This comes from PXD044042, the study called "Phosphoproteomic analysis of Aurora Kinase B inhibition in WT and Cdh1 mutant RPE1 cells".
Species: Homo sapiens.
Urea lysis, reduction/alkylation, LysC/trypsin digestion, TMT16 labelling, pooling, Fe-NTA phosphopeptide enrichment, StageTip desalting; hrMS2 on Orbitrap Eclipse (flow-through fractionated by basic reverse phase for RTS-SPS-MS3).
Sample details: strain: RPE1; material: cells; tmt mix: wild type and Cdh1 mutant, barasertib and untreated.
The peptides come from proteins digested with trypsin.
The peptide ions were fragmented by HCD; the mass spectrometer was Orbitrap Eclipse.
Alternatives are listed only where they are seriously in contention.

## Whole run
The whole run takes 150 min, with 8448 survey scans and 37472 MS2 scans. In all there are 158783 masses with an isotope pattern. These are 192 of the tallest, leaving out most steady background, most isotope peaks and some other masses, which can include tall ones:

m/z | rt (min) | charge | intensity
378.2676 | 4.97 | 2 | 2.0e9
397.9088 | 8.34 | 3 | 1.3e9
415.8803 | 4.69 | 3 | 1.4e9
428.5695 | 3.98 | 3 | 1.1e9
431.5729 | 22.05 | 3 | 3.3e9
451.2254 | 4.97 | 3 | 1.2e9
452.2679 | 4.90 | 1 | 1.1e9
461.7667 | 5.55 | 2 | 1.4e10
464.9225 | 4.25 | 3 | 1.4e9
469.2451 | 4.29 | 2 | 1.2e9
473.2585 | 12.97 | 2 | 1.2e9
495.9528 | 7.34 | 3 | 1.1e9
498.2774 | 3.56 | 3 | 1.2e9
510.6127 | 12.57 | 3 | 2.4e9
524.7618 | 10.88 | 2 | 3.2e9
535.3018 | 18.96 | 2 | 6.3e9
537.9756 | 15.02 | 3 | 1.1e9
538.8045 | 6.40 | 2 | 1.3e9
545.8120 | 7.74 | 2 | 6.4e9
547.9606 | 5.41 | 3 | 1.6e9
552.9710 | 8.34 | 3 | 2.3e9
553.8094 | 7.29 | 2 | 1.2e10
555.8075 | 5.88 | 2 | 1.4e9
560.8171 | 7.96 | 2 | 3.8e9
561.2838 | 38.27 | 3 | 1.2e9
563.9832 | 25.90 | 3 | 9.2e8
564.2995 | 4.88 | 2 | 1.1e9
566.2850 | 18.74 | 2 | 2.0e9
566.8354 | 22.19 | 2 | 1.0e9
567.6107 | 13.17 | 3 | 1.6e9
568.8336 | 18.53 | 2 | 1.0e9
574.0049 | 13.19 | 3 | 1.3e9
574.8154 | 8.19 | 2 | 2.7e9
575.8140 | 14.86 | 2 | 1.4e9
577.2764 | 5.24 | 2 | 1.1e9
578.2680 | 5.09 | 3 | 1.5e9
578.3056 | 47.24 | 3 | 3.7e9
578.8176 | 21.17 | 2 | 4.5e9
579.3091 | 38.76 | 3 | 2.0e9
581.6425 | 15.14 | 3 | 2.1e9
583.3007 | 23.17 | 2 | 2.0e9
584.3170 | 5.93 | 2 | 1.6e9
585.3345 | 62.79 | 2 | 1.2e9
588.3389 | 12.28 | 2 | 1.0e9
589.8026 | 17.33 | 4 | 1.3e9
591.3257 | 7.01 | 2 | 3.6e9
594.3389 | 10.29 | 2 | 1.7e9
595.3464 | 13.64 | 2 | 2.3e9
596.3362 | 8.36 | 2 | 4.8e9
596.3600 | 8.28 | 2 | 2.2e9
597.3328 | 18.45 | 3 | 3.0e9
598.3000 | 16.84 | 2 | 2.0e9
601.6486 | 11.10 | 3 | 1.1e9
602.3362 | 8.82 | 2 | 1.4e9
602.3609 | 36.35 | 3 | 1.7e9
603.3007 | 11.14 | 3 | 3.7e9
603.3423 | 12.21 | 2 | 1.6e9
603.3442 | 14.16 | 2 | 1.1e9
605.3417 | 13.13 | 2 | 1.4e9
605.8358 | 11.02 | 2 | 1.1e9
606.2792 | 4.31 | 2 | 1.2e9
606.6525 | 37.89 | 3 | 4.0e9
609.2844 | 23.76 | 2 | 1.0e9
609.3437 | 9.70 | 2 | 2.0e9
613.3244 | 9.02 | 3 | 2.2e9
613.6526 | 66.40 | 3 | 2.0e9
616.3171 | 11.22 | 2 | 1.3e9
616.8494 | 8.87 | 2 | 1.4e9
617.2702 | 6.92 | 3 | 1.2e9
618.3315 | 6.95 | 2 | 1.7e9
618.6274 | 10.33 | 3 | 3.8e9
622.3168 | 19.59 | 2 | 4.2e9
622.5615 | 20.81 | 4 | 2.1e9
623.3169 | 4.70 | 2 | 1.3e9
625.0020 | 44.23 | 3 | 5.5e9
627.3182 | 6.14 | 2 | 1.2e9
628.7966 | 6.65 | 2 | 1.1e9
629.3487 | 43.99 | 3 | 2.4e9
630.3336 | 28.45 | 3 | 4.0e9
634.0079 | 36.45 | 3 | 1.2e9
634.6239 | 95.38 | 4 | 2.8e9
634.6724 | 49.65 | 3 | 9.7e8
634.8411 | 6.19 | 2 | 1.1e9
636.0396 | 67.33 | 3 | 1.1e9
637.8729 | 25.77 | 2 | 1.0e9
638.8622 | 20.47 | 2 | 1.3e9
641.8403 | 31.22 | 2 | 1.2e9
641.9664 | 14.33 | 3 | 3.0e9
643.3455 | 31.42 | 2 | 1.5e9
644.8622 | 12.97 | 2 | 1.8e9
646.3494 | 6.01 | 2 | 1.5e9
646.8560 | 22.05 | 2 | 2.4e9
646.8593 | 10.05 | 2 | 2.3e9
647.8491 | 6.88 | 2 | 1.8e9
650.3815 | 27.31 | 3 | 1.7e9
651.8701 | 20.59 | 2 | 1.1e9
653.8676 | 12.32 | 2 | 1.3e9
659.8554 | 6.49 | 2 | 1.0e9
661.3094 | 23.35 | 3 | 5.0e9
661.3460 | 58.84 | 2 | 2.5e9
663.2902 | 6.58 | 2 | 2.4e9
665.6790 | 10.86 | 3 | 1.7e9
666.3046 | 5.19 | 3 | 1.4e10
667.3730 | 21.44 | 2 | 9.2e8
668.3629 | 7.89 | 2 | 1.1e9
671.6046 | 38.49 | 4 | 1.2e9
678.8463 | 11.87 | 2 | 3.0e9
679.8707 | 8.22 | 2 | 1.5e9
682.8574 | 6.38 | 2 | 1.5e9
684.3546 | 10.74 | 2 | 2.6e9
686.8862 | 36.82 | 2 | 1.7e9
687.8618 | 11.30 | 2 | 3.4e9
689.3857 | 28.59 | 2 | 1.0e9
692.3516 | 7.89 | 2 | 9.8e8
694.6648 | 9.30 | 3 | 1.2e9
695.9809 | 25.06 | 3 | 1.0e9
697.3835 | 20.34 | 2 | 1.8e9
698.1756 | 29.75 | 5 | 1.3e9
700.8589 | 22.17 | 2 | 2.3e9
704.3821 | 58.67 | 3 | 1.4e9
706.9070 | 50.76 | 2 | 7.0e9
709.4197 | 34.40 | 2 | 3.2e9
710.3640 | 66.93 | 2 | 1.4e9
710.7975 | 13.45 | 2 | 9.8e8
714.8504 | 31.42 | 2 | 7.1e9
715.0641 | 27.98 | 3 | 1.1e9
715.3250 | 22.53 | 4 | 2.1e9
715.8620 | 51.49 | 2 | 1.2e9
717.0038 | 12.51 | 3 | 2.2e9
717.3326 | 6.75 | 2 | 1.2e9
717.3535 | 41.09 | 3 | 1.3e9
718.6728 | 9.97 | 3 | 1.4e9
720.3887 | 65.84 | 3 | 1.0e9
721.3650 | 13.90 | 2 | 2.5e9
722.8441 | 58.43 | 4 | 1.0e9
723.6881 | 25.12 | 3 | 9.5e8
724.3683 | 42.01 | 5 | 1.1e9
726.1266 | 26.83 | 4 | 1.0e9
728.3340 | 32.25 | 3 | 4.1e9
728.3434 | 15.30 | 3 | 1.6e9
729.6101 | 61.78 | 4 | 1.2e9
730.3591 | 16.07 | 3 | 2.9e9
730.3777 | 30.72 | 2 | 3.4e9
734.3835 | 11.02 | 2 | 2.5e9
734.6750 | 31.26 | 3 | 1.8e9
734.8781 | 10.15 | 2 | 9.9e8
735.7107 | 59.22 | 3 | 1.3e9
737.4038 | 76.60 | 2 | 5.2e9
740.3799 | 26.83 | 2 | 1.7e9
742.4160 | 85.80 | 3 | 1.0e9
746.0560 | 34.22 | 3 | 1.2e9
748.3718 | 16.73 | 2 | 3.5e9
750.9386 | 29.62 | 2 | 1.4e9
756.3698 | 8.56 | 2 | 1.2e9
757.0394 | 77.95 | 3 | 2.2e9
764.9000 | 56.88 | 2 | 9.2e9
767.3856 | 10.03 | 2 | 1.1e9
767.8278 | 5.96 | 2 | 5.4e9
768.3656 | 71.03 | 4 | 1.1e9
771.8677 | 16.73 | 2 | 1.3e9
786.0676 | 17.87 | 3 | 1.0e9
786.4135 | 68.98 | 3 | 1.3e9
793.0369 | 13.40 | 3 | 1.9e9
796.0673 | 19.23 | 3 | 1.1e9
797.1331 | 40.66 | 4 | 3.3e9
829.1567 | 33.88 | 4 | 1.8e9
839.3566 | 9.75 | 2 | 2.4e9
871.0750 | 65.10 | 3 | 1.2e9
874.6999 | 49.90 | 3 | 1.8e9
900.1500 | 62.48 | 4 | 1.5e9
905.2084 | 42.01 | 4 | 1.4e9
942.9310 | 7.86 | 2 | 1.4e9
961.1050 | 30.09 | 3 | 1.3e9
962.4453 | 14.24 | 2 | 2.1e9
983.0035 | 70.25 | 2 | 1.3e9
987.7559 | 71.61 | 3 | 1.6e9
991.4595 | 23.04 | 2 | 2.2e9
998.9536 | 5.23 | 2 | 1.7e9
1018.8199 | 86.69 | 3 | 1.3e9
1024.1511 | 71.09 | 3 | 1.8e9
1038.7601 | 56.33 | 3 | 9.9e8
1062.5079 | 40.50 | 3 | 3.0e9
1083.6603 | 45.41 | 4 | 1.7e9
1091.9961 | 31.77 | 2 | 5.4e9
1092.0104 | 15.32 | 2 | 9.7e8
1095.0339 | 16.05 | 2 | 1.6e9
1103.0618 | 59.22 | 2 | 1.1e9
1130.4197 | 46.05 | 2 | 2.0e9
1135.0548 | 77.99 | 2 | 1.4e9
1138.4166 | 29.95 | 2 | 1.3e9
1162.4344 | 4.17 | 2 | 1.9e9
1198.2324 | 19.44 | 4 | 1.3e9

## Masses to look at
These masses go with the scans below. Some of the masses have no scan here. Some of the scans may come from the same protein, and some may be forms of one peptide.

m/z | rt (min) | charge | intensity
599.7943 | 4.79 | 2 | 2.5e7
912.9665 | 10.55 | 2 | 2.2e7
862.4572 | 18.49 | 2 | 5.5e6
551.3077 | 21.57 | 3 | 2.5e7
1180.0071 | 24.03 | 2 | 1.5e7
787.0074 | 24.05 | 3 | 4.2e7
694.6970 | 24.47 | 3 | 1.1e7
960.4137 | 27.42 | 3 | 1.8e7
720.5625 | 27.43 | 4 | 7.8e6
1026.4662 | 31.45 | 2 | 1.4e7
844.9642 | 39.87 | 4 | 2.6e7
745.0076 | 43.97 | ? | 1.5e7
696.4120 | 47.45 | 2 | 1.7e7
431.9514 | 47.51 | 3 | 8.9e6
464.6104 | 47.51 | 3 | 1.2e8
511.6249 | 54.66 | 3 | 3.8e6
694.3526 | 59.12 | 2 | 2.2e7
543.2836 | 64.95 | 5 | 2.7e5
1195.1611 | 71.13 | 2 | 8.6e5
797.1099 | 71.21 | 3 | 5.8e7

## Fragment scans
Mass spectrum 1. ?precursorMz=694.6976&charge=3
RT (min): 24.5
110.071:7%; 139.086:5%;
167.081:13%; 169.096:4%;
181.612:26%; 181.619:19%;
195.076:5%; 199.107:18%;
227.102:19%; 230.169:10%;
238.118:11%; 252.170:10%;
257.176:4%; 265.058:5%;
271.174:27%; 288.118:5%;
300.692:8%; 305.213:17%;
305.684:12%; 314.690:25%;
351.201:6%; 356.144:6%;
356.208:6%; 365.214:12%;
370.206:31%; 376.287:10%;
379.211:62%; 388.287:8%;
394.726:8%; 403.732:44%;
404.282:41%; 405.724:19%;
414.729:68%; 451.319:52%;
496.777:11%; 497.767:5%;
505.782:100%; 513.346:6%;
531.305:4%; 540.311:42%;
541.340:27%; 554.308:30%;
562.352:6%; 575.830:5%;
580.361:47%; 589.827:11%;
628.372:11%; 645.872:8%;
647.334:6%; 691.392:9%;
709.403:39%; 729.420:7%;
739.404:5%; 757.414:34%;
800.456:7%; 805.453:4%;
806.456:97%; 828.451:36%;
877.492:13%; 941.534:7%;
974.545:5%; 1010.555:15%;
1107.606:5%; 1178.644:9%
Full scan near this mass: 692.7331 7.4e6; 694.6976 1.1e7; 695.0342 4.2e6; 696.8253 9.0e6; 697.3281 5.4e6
Annotation: y1 +K[TMTpro] at 451.319, y2 +E at 580.361, y3 +E at 709.403, y4 +P at 806.456, y4²⁺ at 403.732, y5 +A at 877.492, y6 +P at 974.545, b1 +[TMTpro]-V at 404.282, b2 +H at 541.340, b2²⁺ at 271.174, b3 +S at 628.372, b3²⁺ at 314.690, b4 +E at 757.414, b4²⁺ at 379.211, b5 +A at 828.451, b5²⁺ at 414.729, b6 +I at 941.534, y2-H2O at 562.352, y3-H2O at 691.392, y4-H2O²⁺ at 394.726, b3-H2O²⁺ at 305.684, b4-H2O at 739.404, b4-H2O²⁺ at 370.206, b5-H2O²⁺ at 405.724, b7-H3PO4 at 1010.555, b7-H3PO4²⁺ at 505.782, b8-H3PO4 at 1107.606, b8-H3PO4²⁺ at 554.308, b9-H3PO4 at 1178.644, b9-H3PO4²⁺ at 589.827, a1 at 376.287, a2 at 513.346, a4 at 729.420, a5 at 800.456, int PA at 169.096, int PE-CO at 199.107, int PE at 227.102, int S[Phospho]P at 265.058, int SEA at 288.118, int PEE at 356.144, H immonium at 110.071, cleaved tag at 305.213
Leading candidate: [TMTpro]-VHSEAIS[Phospho]PAPEEK[TMTpro] (99%)
From: Uncharacterized protein KIAA1671 (KIAA1671, Q9BY89)

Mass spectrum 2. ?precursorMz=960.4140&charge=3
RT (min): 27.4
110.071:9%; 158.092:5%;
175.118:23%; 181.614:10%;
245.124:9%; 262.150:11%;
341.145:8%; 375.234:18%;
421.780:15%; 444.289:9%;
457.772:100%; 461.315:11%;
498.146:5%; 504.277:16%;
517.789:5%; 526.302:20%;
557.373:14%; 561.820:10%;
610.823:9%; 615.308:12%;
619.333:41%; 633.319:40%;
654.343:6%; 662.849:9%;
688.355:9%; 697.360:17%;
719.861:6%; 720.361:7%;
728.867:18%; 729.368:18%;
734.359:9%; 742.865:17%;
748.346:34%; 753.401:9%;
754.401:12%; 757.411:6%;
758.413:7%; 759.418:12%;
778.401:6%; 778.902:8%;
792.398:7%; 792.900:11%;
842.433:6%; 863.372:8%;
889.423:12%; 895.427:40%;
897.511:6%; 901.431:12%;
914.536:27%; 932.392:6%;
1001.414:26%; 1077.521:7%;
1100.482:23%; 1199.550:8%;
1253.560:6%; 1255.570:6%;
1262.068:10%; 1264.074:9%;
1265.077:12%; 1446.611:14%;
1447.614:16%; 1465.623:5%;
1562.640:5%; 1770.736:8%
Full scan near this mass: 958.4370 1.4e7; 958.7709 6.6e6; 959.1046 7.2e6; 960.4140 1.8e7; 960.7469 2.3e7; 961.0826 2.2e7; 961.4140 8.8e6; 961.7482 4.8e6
Annotation: y1 +R at 175.118, y2 +S at 262.150, y3 +L at 375.234, y4 +E at 504.277, y5 +E at 633.319, y6 +D at 748.346, y7 +D at 863.372, b1 +[TMTpro]-R at 461.315, b5 at 914.536, b5²⁺ at 457.772, b6²⁺ +H at 526.302, b7²⁺ +A at 561.820, b8²⁺ +D at 619.333, b9²⁺ +S at 662.849, b10²⁺ +C[Carbamidomethyl] at 742.865, b11²⁺ +V at 792.398, y1-NH3 at 158.092, y2-NH3 at 245.124, y5-H2O at 615.308, y8-H3PO4 at 932.392, b2-NH3 at 557.373, b5-NH3 at 897.511, b6-NH3²⁺ at 517.789, b8-NH3²⁺ at 610.823, int PQD at 341.145, H immonium at 110.071, b11²⁺ isotope at 792.900
Leading candidate: [TMTpro]-RLPQDHADSC[Carbamidomethyl]VVS[Phospho]S[Phospho]DDEELSR (99%)
From: E3 ubiquitin-protein ligase RNF4 (RNF4, P78317)

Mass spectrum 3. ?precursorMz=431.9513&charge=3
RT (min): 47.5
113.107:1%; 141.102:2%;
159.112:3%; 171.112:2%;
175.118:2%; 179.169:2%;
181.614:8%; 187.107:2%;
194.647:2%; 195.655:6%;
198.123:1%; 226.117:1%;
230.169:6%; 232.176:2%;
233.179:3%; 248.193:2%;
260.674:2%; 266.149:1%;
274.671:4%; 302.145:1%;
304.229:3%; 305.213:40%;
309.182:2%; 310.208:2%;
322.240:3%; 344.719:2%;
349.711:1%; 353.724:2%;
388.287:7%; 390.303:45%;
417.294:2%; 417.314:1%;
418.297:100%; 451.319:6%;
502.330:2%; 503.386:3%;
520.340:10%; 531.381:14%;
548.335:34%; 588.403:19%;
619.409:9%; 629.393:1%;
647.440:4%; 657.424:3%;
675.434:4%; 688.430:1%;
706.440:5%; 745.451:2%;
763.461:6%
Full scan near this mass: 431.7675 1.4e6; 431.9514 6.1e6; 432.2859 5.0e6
Annotation: y1 +K[TMTpro] at 451.319, y2 +S[Dehydrated] at 520.340, y2²⁺ at 260.674, y3 +V at 619.409, y3²⁺ at 310.208, y4 +S at 706.440, y4²⁺ at 353.724, y5 +G at 763.461, b1 +[TMTpro]-I at 418.297, b2 +I at 531.381, b3 +G at 588.403, b4 +S at 675.434, y2-H2O at 502.330, y4-H2O at 688.430, y4-H2O²⁺ at 344.719, y5-H2O at 745.451, b4-H2O at 657.424, a1 at 390.303, a2 at 503.386, a4 at 647.440, int SV-CO at 159.112, int IG at 171.112, int SV at 187.107, cleaved tag at 305.213
Leading candidate: [TMTpro]-IIGSVS[Dehydrated]K[TMTpro] (90%)
From: Amyloid beta precursor like protein 2 (APLP2, Q06481)

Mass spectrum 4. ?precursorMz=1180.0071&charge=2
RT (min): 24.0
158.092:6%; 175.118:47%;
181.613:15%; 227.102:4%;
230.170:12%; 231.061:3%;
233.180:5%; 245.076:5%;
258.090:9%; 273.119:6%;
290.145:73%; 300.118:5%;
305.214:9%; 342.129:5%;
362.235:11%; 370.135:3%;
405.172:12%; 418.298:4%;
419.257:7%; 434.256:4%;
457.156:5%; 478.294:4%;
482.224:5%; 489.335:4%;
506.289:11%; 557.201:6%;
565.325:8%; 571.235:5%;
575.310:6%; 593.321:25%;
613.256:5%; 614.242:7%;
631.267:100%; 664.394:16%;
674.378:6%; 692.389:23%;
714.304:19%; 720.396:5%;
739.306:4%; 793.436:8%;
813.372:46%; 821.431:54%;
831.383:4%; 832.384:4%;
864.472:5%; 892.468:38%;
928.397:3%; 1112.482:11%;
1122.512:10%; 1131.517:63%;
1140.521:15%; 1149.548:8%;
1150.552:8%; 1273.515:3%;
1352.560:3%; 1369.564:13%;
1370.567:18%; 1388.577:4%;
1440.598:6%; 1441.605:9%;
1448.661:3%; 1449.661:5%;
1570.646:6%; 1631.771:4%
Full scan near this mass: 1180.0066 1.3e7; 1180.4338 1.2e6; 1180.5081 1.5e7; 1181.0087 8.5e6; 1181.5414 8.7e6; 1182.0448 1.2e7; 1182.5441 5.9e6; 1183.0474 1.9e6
Annotation: y1 +R at 175.118, y2 +D at 290.145, y3 +D at 405.172, y5 +PE at 631.267, y9²⁺ at 557.201, b1 +[TMTpro]-G at 362.235, b2 +G at 419.257, b3 +S at 506.289, b4 +S at 593.321, b5 +V at 692.389, b6 +E at 821.431, b7 +A at 892.468, b9 +PC[Carbamidomethyl] at 1149.548, b12 +PSD at 1448.661, y1-NH3 at 158.092, y2-NH3 at 273.119, y5-H2O at 613.256, y5-NH3 at 614.242, y6-H3PO4 at 714.304, y7-H3PO4 at 813.372, y8-H3PO4 at 928.397, y10-H3PO4 at 1112.482, y12-H3PO4 at 1369.564, y13-H3PO4 at 1440.598, b4-H2O at 575.310, b5-H2O at 674.378, a3 at 478.294, a4 at 565.325, a5 at 664.394, a6 at 793.436, a7 at 864.472, int PE at 227.102, int DD at 231.061, int ED at 245.076, int PC[Carbamidomethyl] at 258.090, int PSD at 300.118, int PED at 342.129, int PEDD at 457.156, cleaved tag at 305.214, b9 isotope at 1150.552, y12-H3PO4 isotope at 1370.567, y13-H3PO4 isotope at 1441.605, b12 isotope at 1449.661
Leading candidate: [TMTpro]-GGSSVEAPC[Carbamidomethyl]PSDVT[Phospho]PEDDR (99%)
From: Uncharacterized protein KIAA1671 (KIAA1671, Q9BY89)

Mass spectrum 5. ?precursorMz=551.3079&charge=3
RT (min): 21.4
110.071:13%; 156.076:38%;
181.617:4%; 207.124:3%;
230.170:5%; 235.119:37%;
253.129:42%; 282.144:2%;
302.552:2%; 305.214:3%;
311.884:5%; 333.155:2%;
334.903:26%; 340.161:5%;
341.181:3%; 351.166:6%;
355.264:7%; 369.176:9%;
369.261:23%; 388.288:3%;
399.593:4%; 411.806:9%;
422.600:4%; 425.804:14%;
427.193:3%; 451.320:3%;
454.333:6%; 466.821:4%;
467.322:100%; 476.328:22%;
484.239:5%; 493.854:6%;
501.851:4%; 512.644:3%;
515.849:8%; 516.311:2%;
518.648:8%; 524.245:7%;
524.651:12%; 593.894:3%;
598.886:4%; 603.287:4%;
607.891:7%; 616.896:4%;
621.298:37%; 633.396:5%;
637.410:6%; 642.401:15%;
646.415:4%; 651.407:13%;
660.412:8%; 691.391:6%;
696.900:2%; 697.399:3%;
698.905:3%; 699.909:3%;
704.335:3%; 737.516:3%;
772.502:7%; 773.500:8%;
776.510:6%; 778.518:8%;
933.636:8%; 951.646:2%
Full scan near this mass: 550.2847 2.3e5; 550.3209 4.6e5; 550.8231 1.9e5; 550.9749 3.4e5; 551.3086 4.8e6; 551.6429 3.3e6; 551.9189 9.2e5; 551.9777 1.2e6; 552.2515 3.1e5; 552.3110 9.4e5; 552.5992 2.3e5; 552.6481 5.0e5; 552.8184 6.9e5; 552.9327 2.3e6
Annotation: y1 +H at 156.076, y2 +P at 253.129, y3 +S at 340.161, y4 +S at 427.193, y5 +P at 524.245, y6 +P at 621.298, b1 +[TMTpro]-K[TMTpro] at 737.516, b1²⁺ at 369.261, b2²⁺ +I at 425.804, b3²⁺ +T[Phospho] at 516.311, y2-H2O at 235.119, y6-H2O at 603.287, y7-H3PO4 at 704.335, b3-H3PO4 at 933.636, b3-H3PO4²⁺ at 467.322, b4-H3PO4²⁺ at 515.849, b6-H3PO4²⁺ at 607.891, b7-H3PO4²⁺ at 651.407, b7-H2O²⁺ at 691.391, precursor-H3PO4³⁺ at 518.648, int PPS at 282.144, int PPSS at 369.176, H immonium at 110.071, cleaved tag at 305.214
Leading candidate: [TMTpro]-K[TMTpro]IT[Phospho]PPSSPH (99%)
From: Uncharacterized protein KIAA1671 (KIAA1671, Q9BY89)

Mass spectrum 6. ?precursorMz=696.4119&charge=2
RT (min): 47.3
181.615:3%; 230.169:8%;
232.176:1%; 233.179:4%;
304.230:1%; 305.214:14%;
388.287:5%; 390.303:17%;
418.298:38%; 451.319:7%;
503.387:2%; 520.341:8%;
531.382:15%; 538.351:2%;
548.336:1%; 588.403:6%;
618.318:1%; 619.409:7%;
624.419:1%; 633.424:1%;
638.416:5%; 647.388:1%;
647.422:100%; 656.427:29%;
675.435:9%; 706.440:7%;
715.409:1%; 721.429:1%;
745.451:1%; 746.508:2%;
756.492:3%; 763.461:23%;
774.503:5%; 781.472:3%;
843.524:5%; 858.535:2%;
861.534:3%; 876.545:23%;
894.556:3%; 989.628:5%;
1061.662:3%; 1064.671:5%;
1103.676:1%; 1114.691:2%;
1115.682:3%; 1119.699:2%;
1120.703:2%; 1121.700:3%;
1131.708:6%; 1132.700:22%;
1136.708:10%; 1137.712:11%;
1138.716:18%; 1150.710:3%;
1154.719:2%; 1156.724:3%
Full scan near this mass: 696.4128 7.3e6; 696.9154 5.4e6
Against scan 3, this peptide measures about 97.98 Da heavier. The peaks in common include that scan's b1, b2, b3, b4 and y1. Moved by the same mass: scan 3's y2 to 618.318.
Annotation: y1 +K[TMTpro] at 451.319, y2 +S[Phospho] at 618.318, b1 +[TMTpro]-I at 418.298, b2 +I at 531.382, b3 +G at 588.403, b4 +S at 675.435, b5 +V at 774.503, y2-H3PO4 at 520.341, y3-H3PO4 at 619.409, y4-H3PO4 at 706.440, y5-H3PO4 at 763.461, y6-H3PO4 at 876.545, b5-H2O at 756.492, b6-H3PO4 at 843.524, a1 at 390.303, a2 at 503.387, a5 at 746.508, precursor-H3PO4²⁺ at 647.422, cleaved tag at 305.214
Leading candidate: [TMTpro]-IIGSVS[Phospho]K[TMTpro] (99%)
From: Amyloid beta precursor like protein 2 (APLP2, Q06481)

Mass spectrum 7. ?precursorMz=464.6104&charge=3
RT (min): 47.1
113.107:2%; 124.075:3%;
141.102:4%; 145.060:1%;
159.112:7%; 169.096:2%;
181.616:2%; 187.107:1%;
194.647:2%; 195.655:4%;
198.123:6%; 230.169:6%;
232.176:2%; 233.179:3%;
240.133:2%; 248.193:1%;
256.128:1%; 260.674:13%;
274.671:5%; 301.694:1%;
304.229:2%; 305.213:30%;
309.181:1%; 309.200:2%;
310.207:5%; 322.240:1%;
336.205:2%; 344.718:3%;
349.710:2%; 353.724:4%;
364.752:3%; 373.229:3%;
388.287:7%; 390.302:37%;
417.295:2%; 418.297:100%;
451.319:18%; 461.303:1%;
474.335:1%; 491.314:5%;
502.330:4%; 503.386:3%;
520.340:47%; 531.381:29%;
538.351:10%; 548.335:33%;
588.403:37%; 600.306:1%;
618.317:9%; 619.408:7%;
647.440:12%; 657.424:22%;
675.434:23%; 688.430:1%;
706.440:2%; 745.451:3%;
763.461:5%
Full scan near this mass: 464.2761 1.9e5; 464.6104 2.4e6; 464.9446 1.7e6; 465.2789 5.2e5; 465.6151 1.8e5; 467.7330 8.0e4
Same neutral mass as scan 6, in a different charge state and at about the same time. Shared peaks include that scan's b1, b2, b3, b4, y1 and y2.
Annotation: y1 +K[TMTpro] at 451.319, y2 +S[Phospho] at 618.317, b1 +[TMTpro]-I at 418.297, b2 +I at 531.381, b3 +G at 588.403, b4 +S at 675.434, y2-H3PO4 at 520.340, y2-H2O at 600.306, y2-H3PO4²⁺ at 260.674, y3-H3PO4 at 619.408, y3-H3PO4²⁺ at 310.207, y4-H3PO4 at 706.440, y4-H3PO4²⁺ at 353.724, y5-H3PO4 at 763.461, b4-H2O at 657.424, a1 at 390.302, a2 at 503.386, a4 at 647.440, int GS at 145.060, int SV-CO at 159.112, int SV-H2O at 169.096, int SV at 187.107, cleaved tag at 305.213
Leading candidate: [TMTpro]-IIGSVS[Phospho]K[TMTpro] (99%)
From: Amyloid beta precursor like protein 2 (APLP2, Q06481)

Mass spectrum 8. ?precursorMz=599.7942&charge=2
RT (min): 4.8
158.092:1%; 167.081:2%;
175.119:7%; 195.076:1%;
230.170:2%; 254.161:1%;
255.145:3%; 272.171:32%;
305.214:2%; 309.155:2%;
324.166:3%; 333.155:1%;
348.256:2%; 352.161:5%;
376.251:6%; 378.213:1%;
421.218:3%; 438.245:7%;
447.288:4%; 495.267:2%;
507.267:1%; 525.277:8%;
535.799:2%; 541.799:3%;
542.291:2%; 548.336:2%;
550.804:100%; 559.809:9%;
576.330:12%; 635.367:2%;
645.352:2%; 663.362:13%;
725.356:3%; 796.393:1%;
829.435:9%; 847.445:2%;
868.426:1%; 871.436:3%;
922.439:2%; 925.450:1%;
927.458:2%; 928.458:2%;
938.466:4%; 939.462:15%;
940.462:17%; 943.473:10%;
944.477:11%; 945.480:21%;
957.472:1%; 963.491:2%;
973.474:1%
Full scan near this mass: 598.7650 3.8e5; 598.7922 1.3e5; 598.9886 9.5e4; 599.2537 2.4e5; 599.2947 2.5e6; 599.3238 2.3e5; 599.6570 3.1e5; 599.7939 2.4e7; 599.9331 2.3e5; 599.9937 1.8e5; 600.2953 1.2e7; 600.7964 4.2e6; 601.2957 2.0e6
Annotation: y1 +R at 175.119, y2 +P at 272.171, b1 +[TMTpro]-A at 376.251, b2 +A at 447.288, b3 +E at 576.330, b4 +S at 663.362, y1-NH3 at 158.092, y2-H2O at 254.161, y2-NH3 at 255.145, y4-H3PO4 at 438.245, y5-H3PO4 at 525.277, y7-H3PO4 at 725.356, b4-H2O at 645.352, b6-H3PO4 at 829.435, a1 at 348.256, a3 at 548.336, a4 at 635.367, precursor-H3PO4²⁺ at 550.804, cleaved tag at 305.214
Leading candidate: [TMTpro]-AAESPS[Phospho]PR (99%)
From: Uncharacterized protein KIAA1671 (KIAA1671, Q9BY89)

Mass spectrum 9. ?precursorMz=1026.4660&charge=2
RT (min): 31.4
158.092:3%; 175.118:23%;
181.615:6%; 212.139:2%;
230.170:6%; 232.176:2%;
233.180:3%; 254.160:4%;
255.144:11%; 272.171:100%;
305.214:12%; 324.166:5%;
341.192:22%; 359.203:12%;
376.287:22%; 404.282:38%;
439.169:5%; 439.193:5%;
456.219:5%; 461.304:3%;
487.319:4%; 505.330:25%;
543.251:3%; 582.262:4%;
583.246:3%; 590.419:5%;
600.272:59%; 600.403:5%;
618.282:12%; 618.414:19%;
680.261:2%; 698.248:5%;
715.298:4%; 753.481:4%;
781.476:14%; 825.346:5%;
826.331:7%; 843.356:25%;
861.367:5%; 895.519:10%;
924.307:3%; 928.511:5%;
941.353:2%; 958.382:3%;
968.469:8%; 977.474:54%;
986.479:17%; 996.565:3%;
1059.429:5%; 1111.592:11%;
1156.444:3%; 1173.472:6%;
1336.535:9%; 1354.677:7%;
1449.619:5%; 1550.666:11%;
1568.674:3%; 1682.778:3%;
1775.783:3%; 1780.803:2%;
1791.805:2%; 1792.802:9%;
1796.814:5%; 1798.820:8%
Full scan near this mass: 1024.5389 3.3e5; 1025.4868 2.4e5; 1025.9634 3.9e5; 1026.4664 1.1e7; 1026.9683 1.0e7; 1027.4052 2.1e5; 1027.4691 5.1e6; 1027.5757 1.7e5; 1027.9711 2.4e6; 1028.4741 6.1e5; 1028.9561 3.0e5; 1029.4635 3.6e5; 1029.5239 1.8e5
Annotation: y1 +R at 175.118, y2 +P at 272.171, y3 +S[Phospho] at 439.169, y6 +GSD at 698.248, b1 +[TMTpro]-V at 404.282, b2 +T at 505.330, b3 +L at 618.414, b4 +Y at 781.476, b5 +N at 895.519, b6 +T at 996.565, b7 +D at 1111.592, b9 +QD at 1354.677, y1-NH3 at 158.092, y2-H2O at 254.160, y2-NH3 at 255.144, y3-H3PO4 at 341.192, y4-H3PO4 at 456.219, y5-H3PO4 at 543.251, y6-H3PO4 at 600.272, y7-H3PO4 at 715.298, y8-H3PO4 at 843.356, y8-NH3 at 924.307, y9-H3PO4 at 958.382, y10-H3PO4 at 1059.429, y11-H3PO4 at 1173.472, y12-H3PO4 at 1336.535, y13-H3PO4 at 1449.619, y14-H3PO4 at 1550.666, b2-H2O at 487.319, b3-H2O at 600.403, b13-H3PO4 at 1682.778, a1 at 376.287, a3 at 590.419, a4 at 753.481, precursor-H3PO4²⁺ at 977.474, cleaved tag at 305.214
Leading candidate: [TMTpro]-VTLYNTDQDGSDS[Phospho]PR (99%)
From: Forkhead box protein J3 (FOXJ3, Q9UPW0)

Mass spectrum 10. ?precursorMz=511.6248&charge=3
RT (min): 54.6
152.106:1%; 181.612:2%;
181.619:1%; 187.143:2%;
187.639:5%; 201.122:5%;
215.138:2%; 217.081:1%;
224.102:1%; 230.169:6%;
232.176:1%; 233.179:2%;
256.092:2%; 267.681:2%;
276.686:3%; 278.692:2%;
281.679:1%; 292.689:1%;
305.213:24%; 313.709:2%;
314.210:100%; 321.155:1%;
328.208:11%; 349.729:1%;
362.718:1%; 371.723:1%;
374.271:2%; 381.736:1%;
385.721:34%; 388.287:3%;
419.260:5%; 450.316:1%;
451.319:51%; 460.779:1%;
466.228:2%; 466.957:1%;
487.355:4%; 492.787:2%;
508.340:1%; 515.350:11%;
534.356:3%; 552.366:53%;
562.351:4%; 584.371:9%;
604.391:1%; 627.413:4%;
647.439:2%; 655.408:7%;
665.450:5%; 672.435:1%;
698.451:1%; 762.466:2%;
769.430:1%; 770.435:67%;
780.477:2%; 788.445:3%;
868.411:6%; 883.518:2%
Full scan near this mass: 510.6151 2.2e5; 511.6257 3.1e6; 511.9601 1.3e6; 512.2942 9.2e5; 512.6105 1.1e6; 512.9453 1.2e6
Annotation: y1 +K[TMTpro] at 451.319, y2 +T at 552.366, y2²⁺ at 276.686, y3 +L at 665.450, y4 +D at 780.477, b2 +[TMTpro]-PL at 515.350, b5 +S[Phospho]AD at 868.411, y2-H2O at 534.356, y2-H2O²⁺ at 267.681, y3-H2O at 647.439, y4-H2O at 762.466, y4-H2O²⁺ at 381.736, b3-H3PO4 at 584.371, b4-H3PO4 at 655.408, b5-H3PO4 at 770.435, b6-H3PO4 at 883.518, a1 at 374.271, a2 at 487.355, int LT-CO at 187.143, int LT at 215.138, cleaved tag at 305.213
Leading candidate: [TMTpro]-PLS[Phospho]ADLTK[TMTpro] (99%)
From: Uncharacterized protein KIAA1671 (KIAA1671, Q9BY89)

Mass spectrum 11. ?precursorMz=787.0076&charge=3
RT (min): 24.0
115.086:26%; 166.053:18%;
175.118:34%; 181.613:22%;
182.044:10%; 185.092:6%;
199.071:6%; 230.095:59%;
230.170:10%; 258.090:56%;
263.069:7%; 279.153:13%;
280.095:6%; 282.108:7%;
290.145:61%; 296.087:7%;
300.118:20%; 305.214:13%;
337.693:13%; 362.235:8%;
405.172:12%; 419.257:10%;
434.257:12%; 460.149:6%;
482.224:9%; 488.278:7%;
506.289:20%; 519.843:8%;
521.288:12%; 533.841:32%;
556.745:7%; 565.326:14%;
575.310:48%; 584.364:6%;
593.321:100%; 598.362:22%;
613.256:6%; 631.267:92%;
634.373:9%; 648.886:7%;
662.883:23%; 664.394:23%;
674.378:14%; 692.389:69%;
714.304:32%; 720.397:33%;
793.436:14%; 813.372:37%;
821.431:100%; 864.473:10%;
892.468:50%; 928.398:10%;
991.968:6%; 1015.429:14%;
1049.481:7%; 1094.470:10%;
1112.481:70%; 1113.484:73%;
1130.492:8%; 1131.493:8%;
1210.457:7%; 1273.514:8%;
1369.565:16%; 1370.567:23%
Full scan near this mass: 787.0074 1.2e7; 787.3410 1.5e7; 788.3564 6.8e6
The same neutral mass as scan 4, in a different charge state and at about the same time. Recurring here: scan 4's b4, b5, b6, b7, y1, y2, y3 and y5.
Annotation: y1 +R at 175.118, y2 +D at 290.145, y3 +D at 405.172, y5 +PE at 631.267, y10 at 1210.457, b1 +[TMTpro]-G at 362.235, b2 +G at 419.257, b3 +S at 506.289, b4 +S at 593.321, b5 +V at 692.389, b6 +E at 821.431, b7 +A at 892.468, y5-H2O at 613.256, y6-H3PO4 at 714.304, y7-H3PO4 at 813.372, y8-H3PO4 at 928.398, y9-H3PO4 at 1015.429, y10-H3PO4 at 1112.481, y10-H3PO4²⁺ at 556.745, y12-H3PO4 at 1369.565, b3-H2O at 488.278, b4-H2O at 575.310, b5-H2O at 674.378, a4 at 565.326, a5 at 664.394, a6 at 793.436, a7 at 864.473, int PS at 185.092, int PC[Carbamidomethyl]-CO at 230.095, int PC[Carbamidomethyl] at 258.090, int PSD-H2O at 282.108, int PSD at 300.118, int C[Carbamidomethyl]PSD at 460.149, cleaved tag at 305.214, y10-H3PO4 isotope at 1113.484, y12-H3PO4 isotope at 1370.567
Leading candidate: [TMTpro]-GGSSVEAPC[Carbamidomethyl]PSDVT[Phospho]PEDDR (99%)
From: Uncharacterized protein KIAA1671 (KIAA1671, Q9BY89)

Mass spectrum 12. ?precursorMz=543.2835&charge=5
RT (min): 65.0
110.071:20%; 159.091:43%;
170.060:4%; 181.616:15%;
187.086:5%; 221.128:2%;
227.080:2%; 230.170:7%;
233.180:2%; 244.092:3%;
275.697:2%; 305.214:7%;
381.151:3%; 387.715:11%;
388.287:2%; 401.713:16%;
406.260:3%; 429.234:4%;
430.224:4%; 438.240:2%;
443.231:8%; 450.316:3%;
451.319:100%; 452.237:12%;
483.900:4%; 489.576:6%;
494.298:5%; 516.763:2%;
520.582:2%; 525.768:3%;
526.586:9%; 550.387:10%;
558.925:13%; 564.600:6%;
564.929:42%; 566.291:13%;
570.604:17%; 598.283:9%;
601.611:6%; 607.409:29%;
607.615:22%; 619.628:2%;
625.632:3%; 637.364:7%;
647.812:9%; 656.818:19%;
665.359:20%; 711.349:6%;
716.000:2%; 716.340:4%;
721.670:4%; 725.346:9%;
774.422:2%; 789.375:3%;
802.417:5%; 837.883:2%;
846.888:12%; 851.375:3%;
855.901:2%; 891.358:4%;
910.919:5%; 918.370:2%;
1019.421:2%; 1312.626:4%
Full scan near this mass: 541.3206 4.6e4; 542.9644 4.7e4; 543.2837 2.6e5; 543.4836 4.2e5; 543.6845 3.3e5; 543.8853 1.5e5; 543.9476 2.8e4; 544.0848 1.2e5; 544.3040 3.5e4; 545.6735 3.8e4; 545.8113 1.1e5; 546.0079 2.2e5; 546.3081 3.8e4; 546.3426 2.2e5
Annotation: y1 +K[TMTpro] at 451.319, y2 +V at 550.387, y2²⁺ at 275.697, y3 +G at 607.409, y15⁵⁺ at 430.224, b1 +[TMTpro]-T at 406.260, b2 +C[Carbamidomethyl] at 566.291, b3 +V at 665.359, b4 +H at 802.417, b4²⁺ at 401.713, b5²⁺ +T at 452.237, b6²⁺ +F at 525.768, b8 +FD at 1312.626, b8²⁺ at 656.818, b9²⁺ +H at 725.346, b9³⁺ at 483.900, b10²⁺ +Q at 789.375, b10³⁺ at 526.586, b11²⁺ +D at 846.888, b11³⁺ at 564.929, b12²⁺ +Q at 910.919, b12³⁺ at 607.615, b15³⁺ +VWG at 721.670, b5-H2O²⁺ at 443.231, b6-H2O²⁺ at 516.763, b8-H2O²⁺ at 647.812, b9-H2O²⁺ at 716.340, b11-H2O²⁺ at 837.883, a3 at 637.364, a4 at 774.422, int QD at 244.092, int DHQ at 381.151, H immonium at 110.071, W immonium at 159.091, cleaved tag at 305.214
Leading candidate: [TMTpro]-TC[Carbamidomethyl]VHTFFDHQDQVWGVK[TMTpro] (99%)
From: Superkiller complex protein 8 (SKIC8, Q9GZS3)

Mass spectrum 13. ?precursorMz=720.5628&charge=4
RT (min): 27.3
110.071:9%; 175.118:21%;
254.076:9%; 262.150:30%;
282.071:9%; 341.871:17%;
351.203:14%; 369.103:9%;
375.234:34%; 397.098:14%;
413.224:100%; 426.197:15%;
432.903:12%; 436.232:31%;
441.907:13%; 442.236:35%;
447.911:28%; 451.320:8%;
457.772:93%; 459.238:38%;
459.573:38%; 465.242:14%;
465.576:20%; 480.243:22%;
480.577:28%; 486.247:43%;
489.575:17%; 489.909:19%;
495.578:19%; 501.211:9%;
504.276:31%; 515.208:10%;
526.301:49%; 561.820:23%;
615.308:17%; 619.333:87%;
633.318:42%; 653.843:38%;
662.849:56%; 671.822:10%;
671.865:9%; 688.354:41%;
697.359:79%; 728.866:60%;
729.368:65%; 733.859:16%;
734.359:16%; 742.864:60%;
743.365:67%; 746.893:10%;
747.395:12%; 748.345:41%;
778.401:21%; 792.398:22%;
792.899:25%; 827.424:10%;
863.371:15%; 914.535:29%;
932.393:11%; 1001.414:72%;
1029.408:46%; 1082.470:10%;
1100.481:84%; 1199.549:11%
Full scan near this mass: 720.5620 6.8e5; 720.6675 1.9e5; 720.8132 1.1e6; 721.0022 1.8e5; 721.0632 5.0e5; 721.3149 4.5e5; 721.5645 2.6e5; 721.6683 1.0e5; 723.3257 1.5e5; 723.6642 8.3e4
The same neutral mass as scan 2, in a different charge state and at about the same time. Shared peaks include scan 2's b11²⁺, y1, y2, y3, y4, y5, y6 and y7.
Annotation: y1 +R at 175.118, y2 +S at 262.150, y3 +L at 375.234, y4 +E at 504.276, y5 +E at 633.318, y6 +D at 748.345, y7 +D at 863.371, b5 at 914.535, b5²⁺ at 457.772, b6²⁺ +H at 526.301, b6³⁺ at 351.203, b7²⁺ +A at 561.820, b8²⁺ +D at 619.333, b8³⁺ at 413.224, b9²⁺ +S at 662.849, b9³⁺ at 442.236, b10²⁺ +C[Carbamidomethyl] at 742.864, b10³⁺ at 495.578, b11²⁺ +V at 792.398, y5-H2O at 615.308, y8-H3PO4 at 932.393, b9-H2O²⁺ at 653.843, b10-H2O²⁺ at 733.859, H immonium at 110.071, b10-H2O²⁺ isotope at 734.359, b10²⁺ isotope at 743.365, b11²⁺ isotope at 792.899
Leading candidate: [TMTpro]-RLPQDHADSC[Carbamidomethyl]VVS[Phospho]S[Phospho]DDEELSR (99%)
From: E3 ubiquitin-protein ligase RNF4 (RNF4, P78317)

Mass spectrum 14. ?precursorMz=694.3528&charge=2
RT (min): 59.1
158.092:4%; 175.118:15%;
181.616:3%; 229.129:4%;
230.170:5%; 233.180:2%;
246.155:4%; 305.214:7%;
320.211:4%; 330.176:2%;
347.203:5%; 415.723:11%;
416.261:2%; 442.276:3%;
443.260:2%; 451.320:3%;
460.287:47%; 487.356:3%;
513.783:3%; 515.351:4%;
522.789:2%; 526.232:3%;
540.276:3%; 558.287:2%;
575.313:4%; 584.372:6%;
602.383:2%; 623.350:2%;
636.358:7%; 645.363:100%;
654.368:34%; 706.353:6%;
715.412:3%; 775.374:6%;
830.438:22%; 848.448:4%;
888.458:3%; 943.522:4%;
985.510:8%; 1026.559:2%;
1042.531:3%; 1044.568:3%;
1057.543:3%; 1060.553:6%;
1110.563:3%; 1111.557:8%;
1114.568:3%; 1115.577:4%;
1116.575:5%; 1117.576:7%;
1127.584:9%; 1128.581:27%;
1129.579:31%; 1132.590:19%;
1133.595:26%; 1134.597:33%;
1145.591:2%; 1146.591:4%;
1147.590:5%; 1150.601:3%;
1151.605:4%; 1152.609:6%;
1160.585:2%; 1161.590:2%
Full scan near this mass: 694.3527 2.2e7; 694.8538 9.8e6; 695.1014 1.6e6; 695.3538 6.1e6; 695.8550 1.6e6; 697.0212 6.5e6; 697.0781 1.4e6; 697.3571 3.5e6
Annotation: y1 +R at 175.118, y2 +A at 246.155, y3 +T at 347.203, y4 +L at 460.287, y5 +D at 575.313, y6 +M at 706.353, b2 +[TMTpro]-PL at 515.351, y1-NH3 at 158.092, y2-NH3 at 229.129, y3-NH3 at 330.176, y4-H2O at 442.276, y4-NH3 at 443.260, y5-NH3 at 558.287, y7-H3PO4 at 775.374, y8-H3PO4 at 888.458, b3-H3PO4 at 584.372, b4-H3PO4 at 715.412, b5-H3PO4 at 830.438, b6-H3PO4 at 943.522, b7-H3PO4 at 1044.568, a2 at 487.356, precursor-H3PO4²⁺ at 645.363, cleaved tag at 305.214
Leading candidate: [TMTpro]-PLS[Phospho]MDLTAR (99%)
From: Uncharacterized protein KIAA1671 (KIAA1671, Q9BY89)

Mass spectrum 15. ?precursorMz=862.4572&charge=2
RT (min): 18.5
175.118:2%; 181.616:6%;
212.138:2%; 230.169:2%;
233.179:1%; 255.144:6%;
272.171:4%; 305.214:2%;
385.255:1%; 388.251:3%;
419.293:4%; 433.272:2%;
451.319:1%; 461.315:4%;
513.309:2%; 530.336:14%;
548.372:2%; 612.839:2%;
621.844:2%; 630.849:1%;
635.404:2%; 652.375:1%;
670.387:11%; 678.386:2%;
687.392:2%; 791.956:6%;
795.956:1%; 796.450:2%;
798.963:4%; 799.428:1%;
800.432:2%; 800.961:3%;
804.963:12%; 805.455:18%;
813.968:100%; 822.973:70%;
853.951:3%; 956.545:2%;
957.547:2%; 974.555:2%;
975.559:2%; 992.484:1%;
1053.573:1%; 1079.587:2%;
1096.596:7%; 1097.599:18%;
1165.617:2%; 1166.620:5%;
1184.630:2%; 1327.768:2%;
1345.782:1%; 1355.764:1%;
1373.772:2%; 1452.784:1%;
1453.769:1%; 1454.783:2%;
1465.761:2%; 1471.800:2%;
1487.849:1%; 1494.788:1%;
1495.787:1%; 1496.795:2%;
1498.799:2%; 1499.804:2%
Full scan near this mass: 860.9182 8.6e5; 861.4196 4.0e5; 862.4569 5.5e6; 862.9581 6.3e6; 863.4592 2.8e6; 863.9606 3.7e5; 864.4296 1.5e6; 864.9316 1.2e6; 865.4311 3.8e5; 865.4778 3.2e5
Annotation: y1 +R at 175.118, y2 +P at 272.171, y3 +L at 385.255, y6 +PST at 670.387, y7 +E at 799.428, y10 +PTV at 1096.596, b1 +[TMTpro]-R at 461.315, y2-NH3 at 255.144, y6-H2O at 652.375, y11-H3PO4 at 1165.617, b2-H3PO4 at 530.336, b6-H3PO4 at 956.545, cleaved tag at 305.214, b6-H3PO4 isotope at 957.547
Leading candidate: [TMTpro]-RS[Phospho]PTVEPSTLPR (99%)
From: Uncharacterized protein KIAA1671 (KIAA1671, Q9BY89)

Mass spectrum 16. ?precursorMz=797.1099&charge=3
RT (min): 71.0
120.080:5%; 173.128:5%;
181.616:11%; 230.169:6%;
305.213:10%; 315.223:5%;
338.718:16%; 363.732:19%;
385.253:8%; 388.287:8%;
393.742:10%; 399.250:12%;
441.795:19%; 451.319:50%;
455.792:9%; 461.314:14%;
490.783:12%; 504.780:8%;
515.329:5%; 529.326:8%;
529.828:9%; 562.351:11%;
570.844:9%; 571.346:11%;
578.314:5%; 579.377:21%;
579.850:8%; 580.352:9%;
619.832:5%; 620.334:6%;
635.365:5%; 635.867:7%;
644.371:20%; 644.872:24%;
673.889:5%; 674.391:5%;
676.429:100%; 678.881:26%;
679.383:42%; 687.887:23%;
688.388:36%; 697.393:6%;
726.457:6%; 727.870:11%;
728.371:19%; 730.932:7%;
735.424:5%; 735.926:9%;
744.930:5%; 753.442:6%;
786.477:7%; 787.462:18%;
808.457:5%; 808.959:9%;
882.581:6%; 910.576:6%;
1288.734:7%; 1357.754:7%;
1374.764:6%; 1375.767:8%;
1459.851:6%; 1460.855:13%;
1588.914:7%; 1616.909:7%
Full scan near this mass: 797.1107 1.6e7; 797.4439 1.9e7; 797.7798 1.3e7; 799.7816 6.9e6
Annotation: y1 +K[TMTpro] at 451.319, y2 +Q at 579.377, y3 +P at 676.429, y3²⁺ at 338.718, b1 +[TMTpro]-R at 461.314, b6²⁺ at 504.780, b7²⁺ +F at 578.314, y2-NH3 at 562.351, y4-H2O at 786.477, y4-NH3 at 787.462, b4-H3PO4 at 726.457, b4-H3PO4²⁺ at 363.732, b5-H3PO4²⁺ at 399.250, b6-H3PO4 at 910.576, b6-H3PO4²⁺ at 455.792, b7-H3PO4²⁺ at 529.326, b8-H3PO4²⁺ at 579.850, b8-H2O²⁺ at 619.832, b9-H3PO4²⁺ at 644.371, b10-H3PO4 at 1374.764, b10-H3PO4²⁺ at 687.887, b10-H2O²⁺ at 727.870, b12-H3PO4²⁺ at 808.457, F immonium at 120.080, cleaved tag at 305.213, b7-H3PO4²⁺ isotope at 529.828, b8-H3PO4²⁺ isotope at 580.352, b8-H2O²⁺ isotope at 620.334, b9-H3PO4²⁺ isotope at 644.872, b10-H3PO4²⁺ isotope at 688.388, b12-H3PO4²⁺ isotope at 808.959, b10-H3PO4 isotope at 1375.767
Leading candidate: [TMTpro]-RPVS[Phospho]AIFTESIQPQK[TMTpro] (99%)
From: Uncharacterized protein KIAA1671 (KIAA1671, Q9BY89)

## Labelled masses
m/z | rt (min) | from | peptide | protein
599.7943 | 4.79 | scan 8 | [TMTpro]-AAESPS[Phospho]PR | KIAA1671
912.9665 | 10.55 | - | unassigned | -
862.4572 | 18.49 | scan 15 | [TMTpro]-RS[Phospho]PTVEPSTLPR | KIAA1671
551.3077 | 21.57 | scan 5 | [TMTpro]-K[TMTpro]IT[Phospho]PPSSPH | KIAA1671
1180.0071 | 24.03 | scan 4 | [TMTpro]-GGSSVEAPC[Carbamidomethyl]PSDVT[Phospho]PEDDR | KIAA1671
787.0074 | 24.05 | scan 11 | [TMTpro]-GGSSVEAPC[Carbamidomethyl]PSDVT[Phospho]PEDDR | KIAA1671
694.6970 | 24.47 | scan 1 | [TMTpro]-VHSEAIS[Phospho]PAPEEK[TMTpro] | KIAA1671
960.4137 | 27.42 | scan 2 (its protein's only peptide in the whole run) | [TMTpro]-RLPQDHADSC[Carbamidomethyl]VVS[Phospho]S[Phospho]DDEELSR | RNF4 (rests on one peptide)
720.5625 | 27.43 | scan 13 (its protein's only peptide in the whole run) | [TMTpro]-RLPQDHADSC[Carbamidomethyl]VVS[Phospho]S[Phospho]DDEELSR | RNF4 (rests on one peptide)
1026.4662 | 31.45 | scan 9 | [TMTpro]-VTLYNTDQDGSDS[Phospho]PR | FOXJ3
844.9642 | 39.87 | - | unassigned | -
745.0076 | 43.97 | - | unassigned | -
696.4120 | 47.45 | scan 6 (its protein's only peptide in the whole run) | [TMTpro]-IIGSVS[Phospho]K[TMTpro] | APLP2 (rests on one peptide)
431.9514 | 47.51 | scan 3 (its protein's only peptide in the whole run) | [TMTpro]-IIGSVS[Dehydrated]K[TMTpro] | APLP2 (rests on one peptide)
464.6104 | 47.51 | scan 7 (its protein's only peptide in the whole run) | [TMTpro]-IIGSVS[Phospho]K[TMTpro] | APLP2 (rests on one peptide)
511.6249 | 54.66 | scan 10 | [TMTpro]-PLS[Phospho]ADLTK[TMTpro] | KIAA1671
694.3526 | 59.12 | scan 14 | [TMTpro]-PLS[Phospho]MDLTAR | KIAA1671
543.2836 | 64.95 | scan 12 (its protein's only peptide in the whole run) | [TMTpro]-TC[Carbamidomethyl]VHTFFDHQDQVWGVK[TMTpro] | SKIC8 (rests on one peptide)
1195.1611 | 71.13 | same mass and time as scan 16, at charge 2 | [TMTpro]-RPVS[Phospho]AIFTESIQPQK[TMTpro] | KIAA1671
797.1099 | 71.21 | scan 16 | [TMTpro]-RPVS[Phospho]AIFTESIQPQK[TMTpro] | KIAA1671

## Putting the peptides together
- Scans 1, 4, 5, 8, 10, 11, 14, 15 and 16: 8 peptides of Uncharacterized protein KIAA1671 (KIAA1671, Q9BY89). These scans cover residues 241-255, 282-290, 399-406, 506-513, 587-605, 743-755, 1057-1065 and 1223-1234 of its 1806 residues.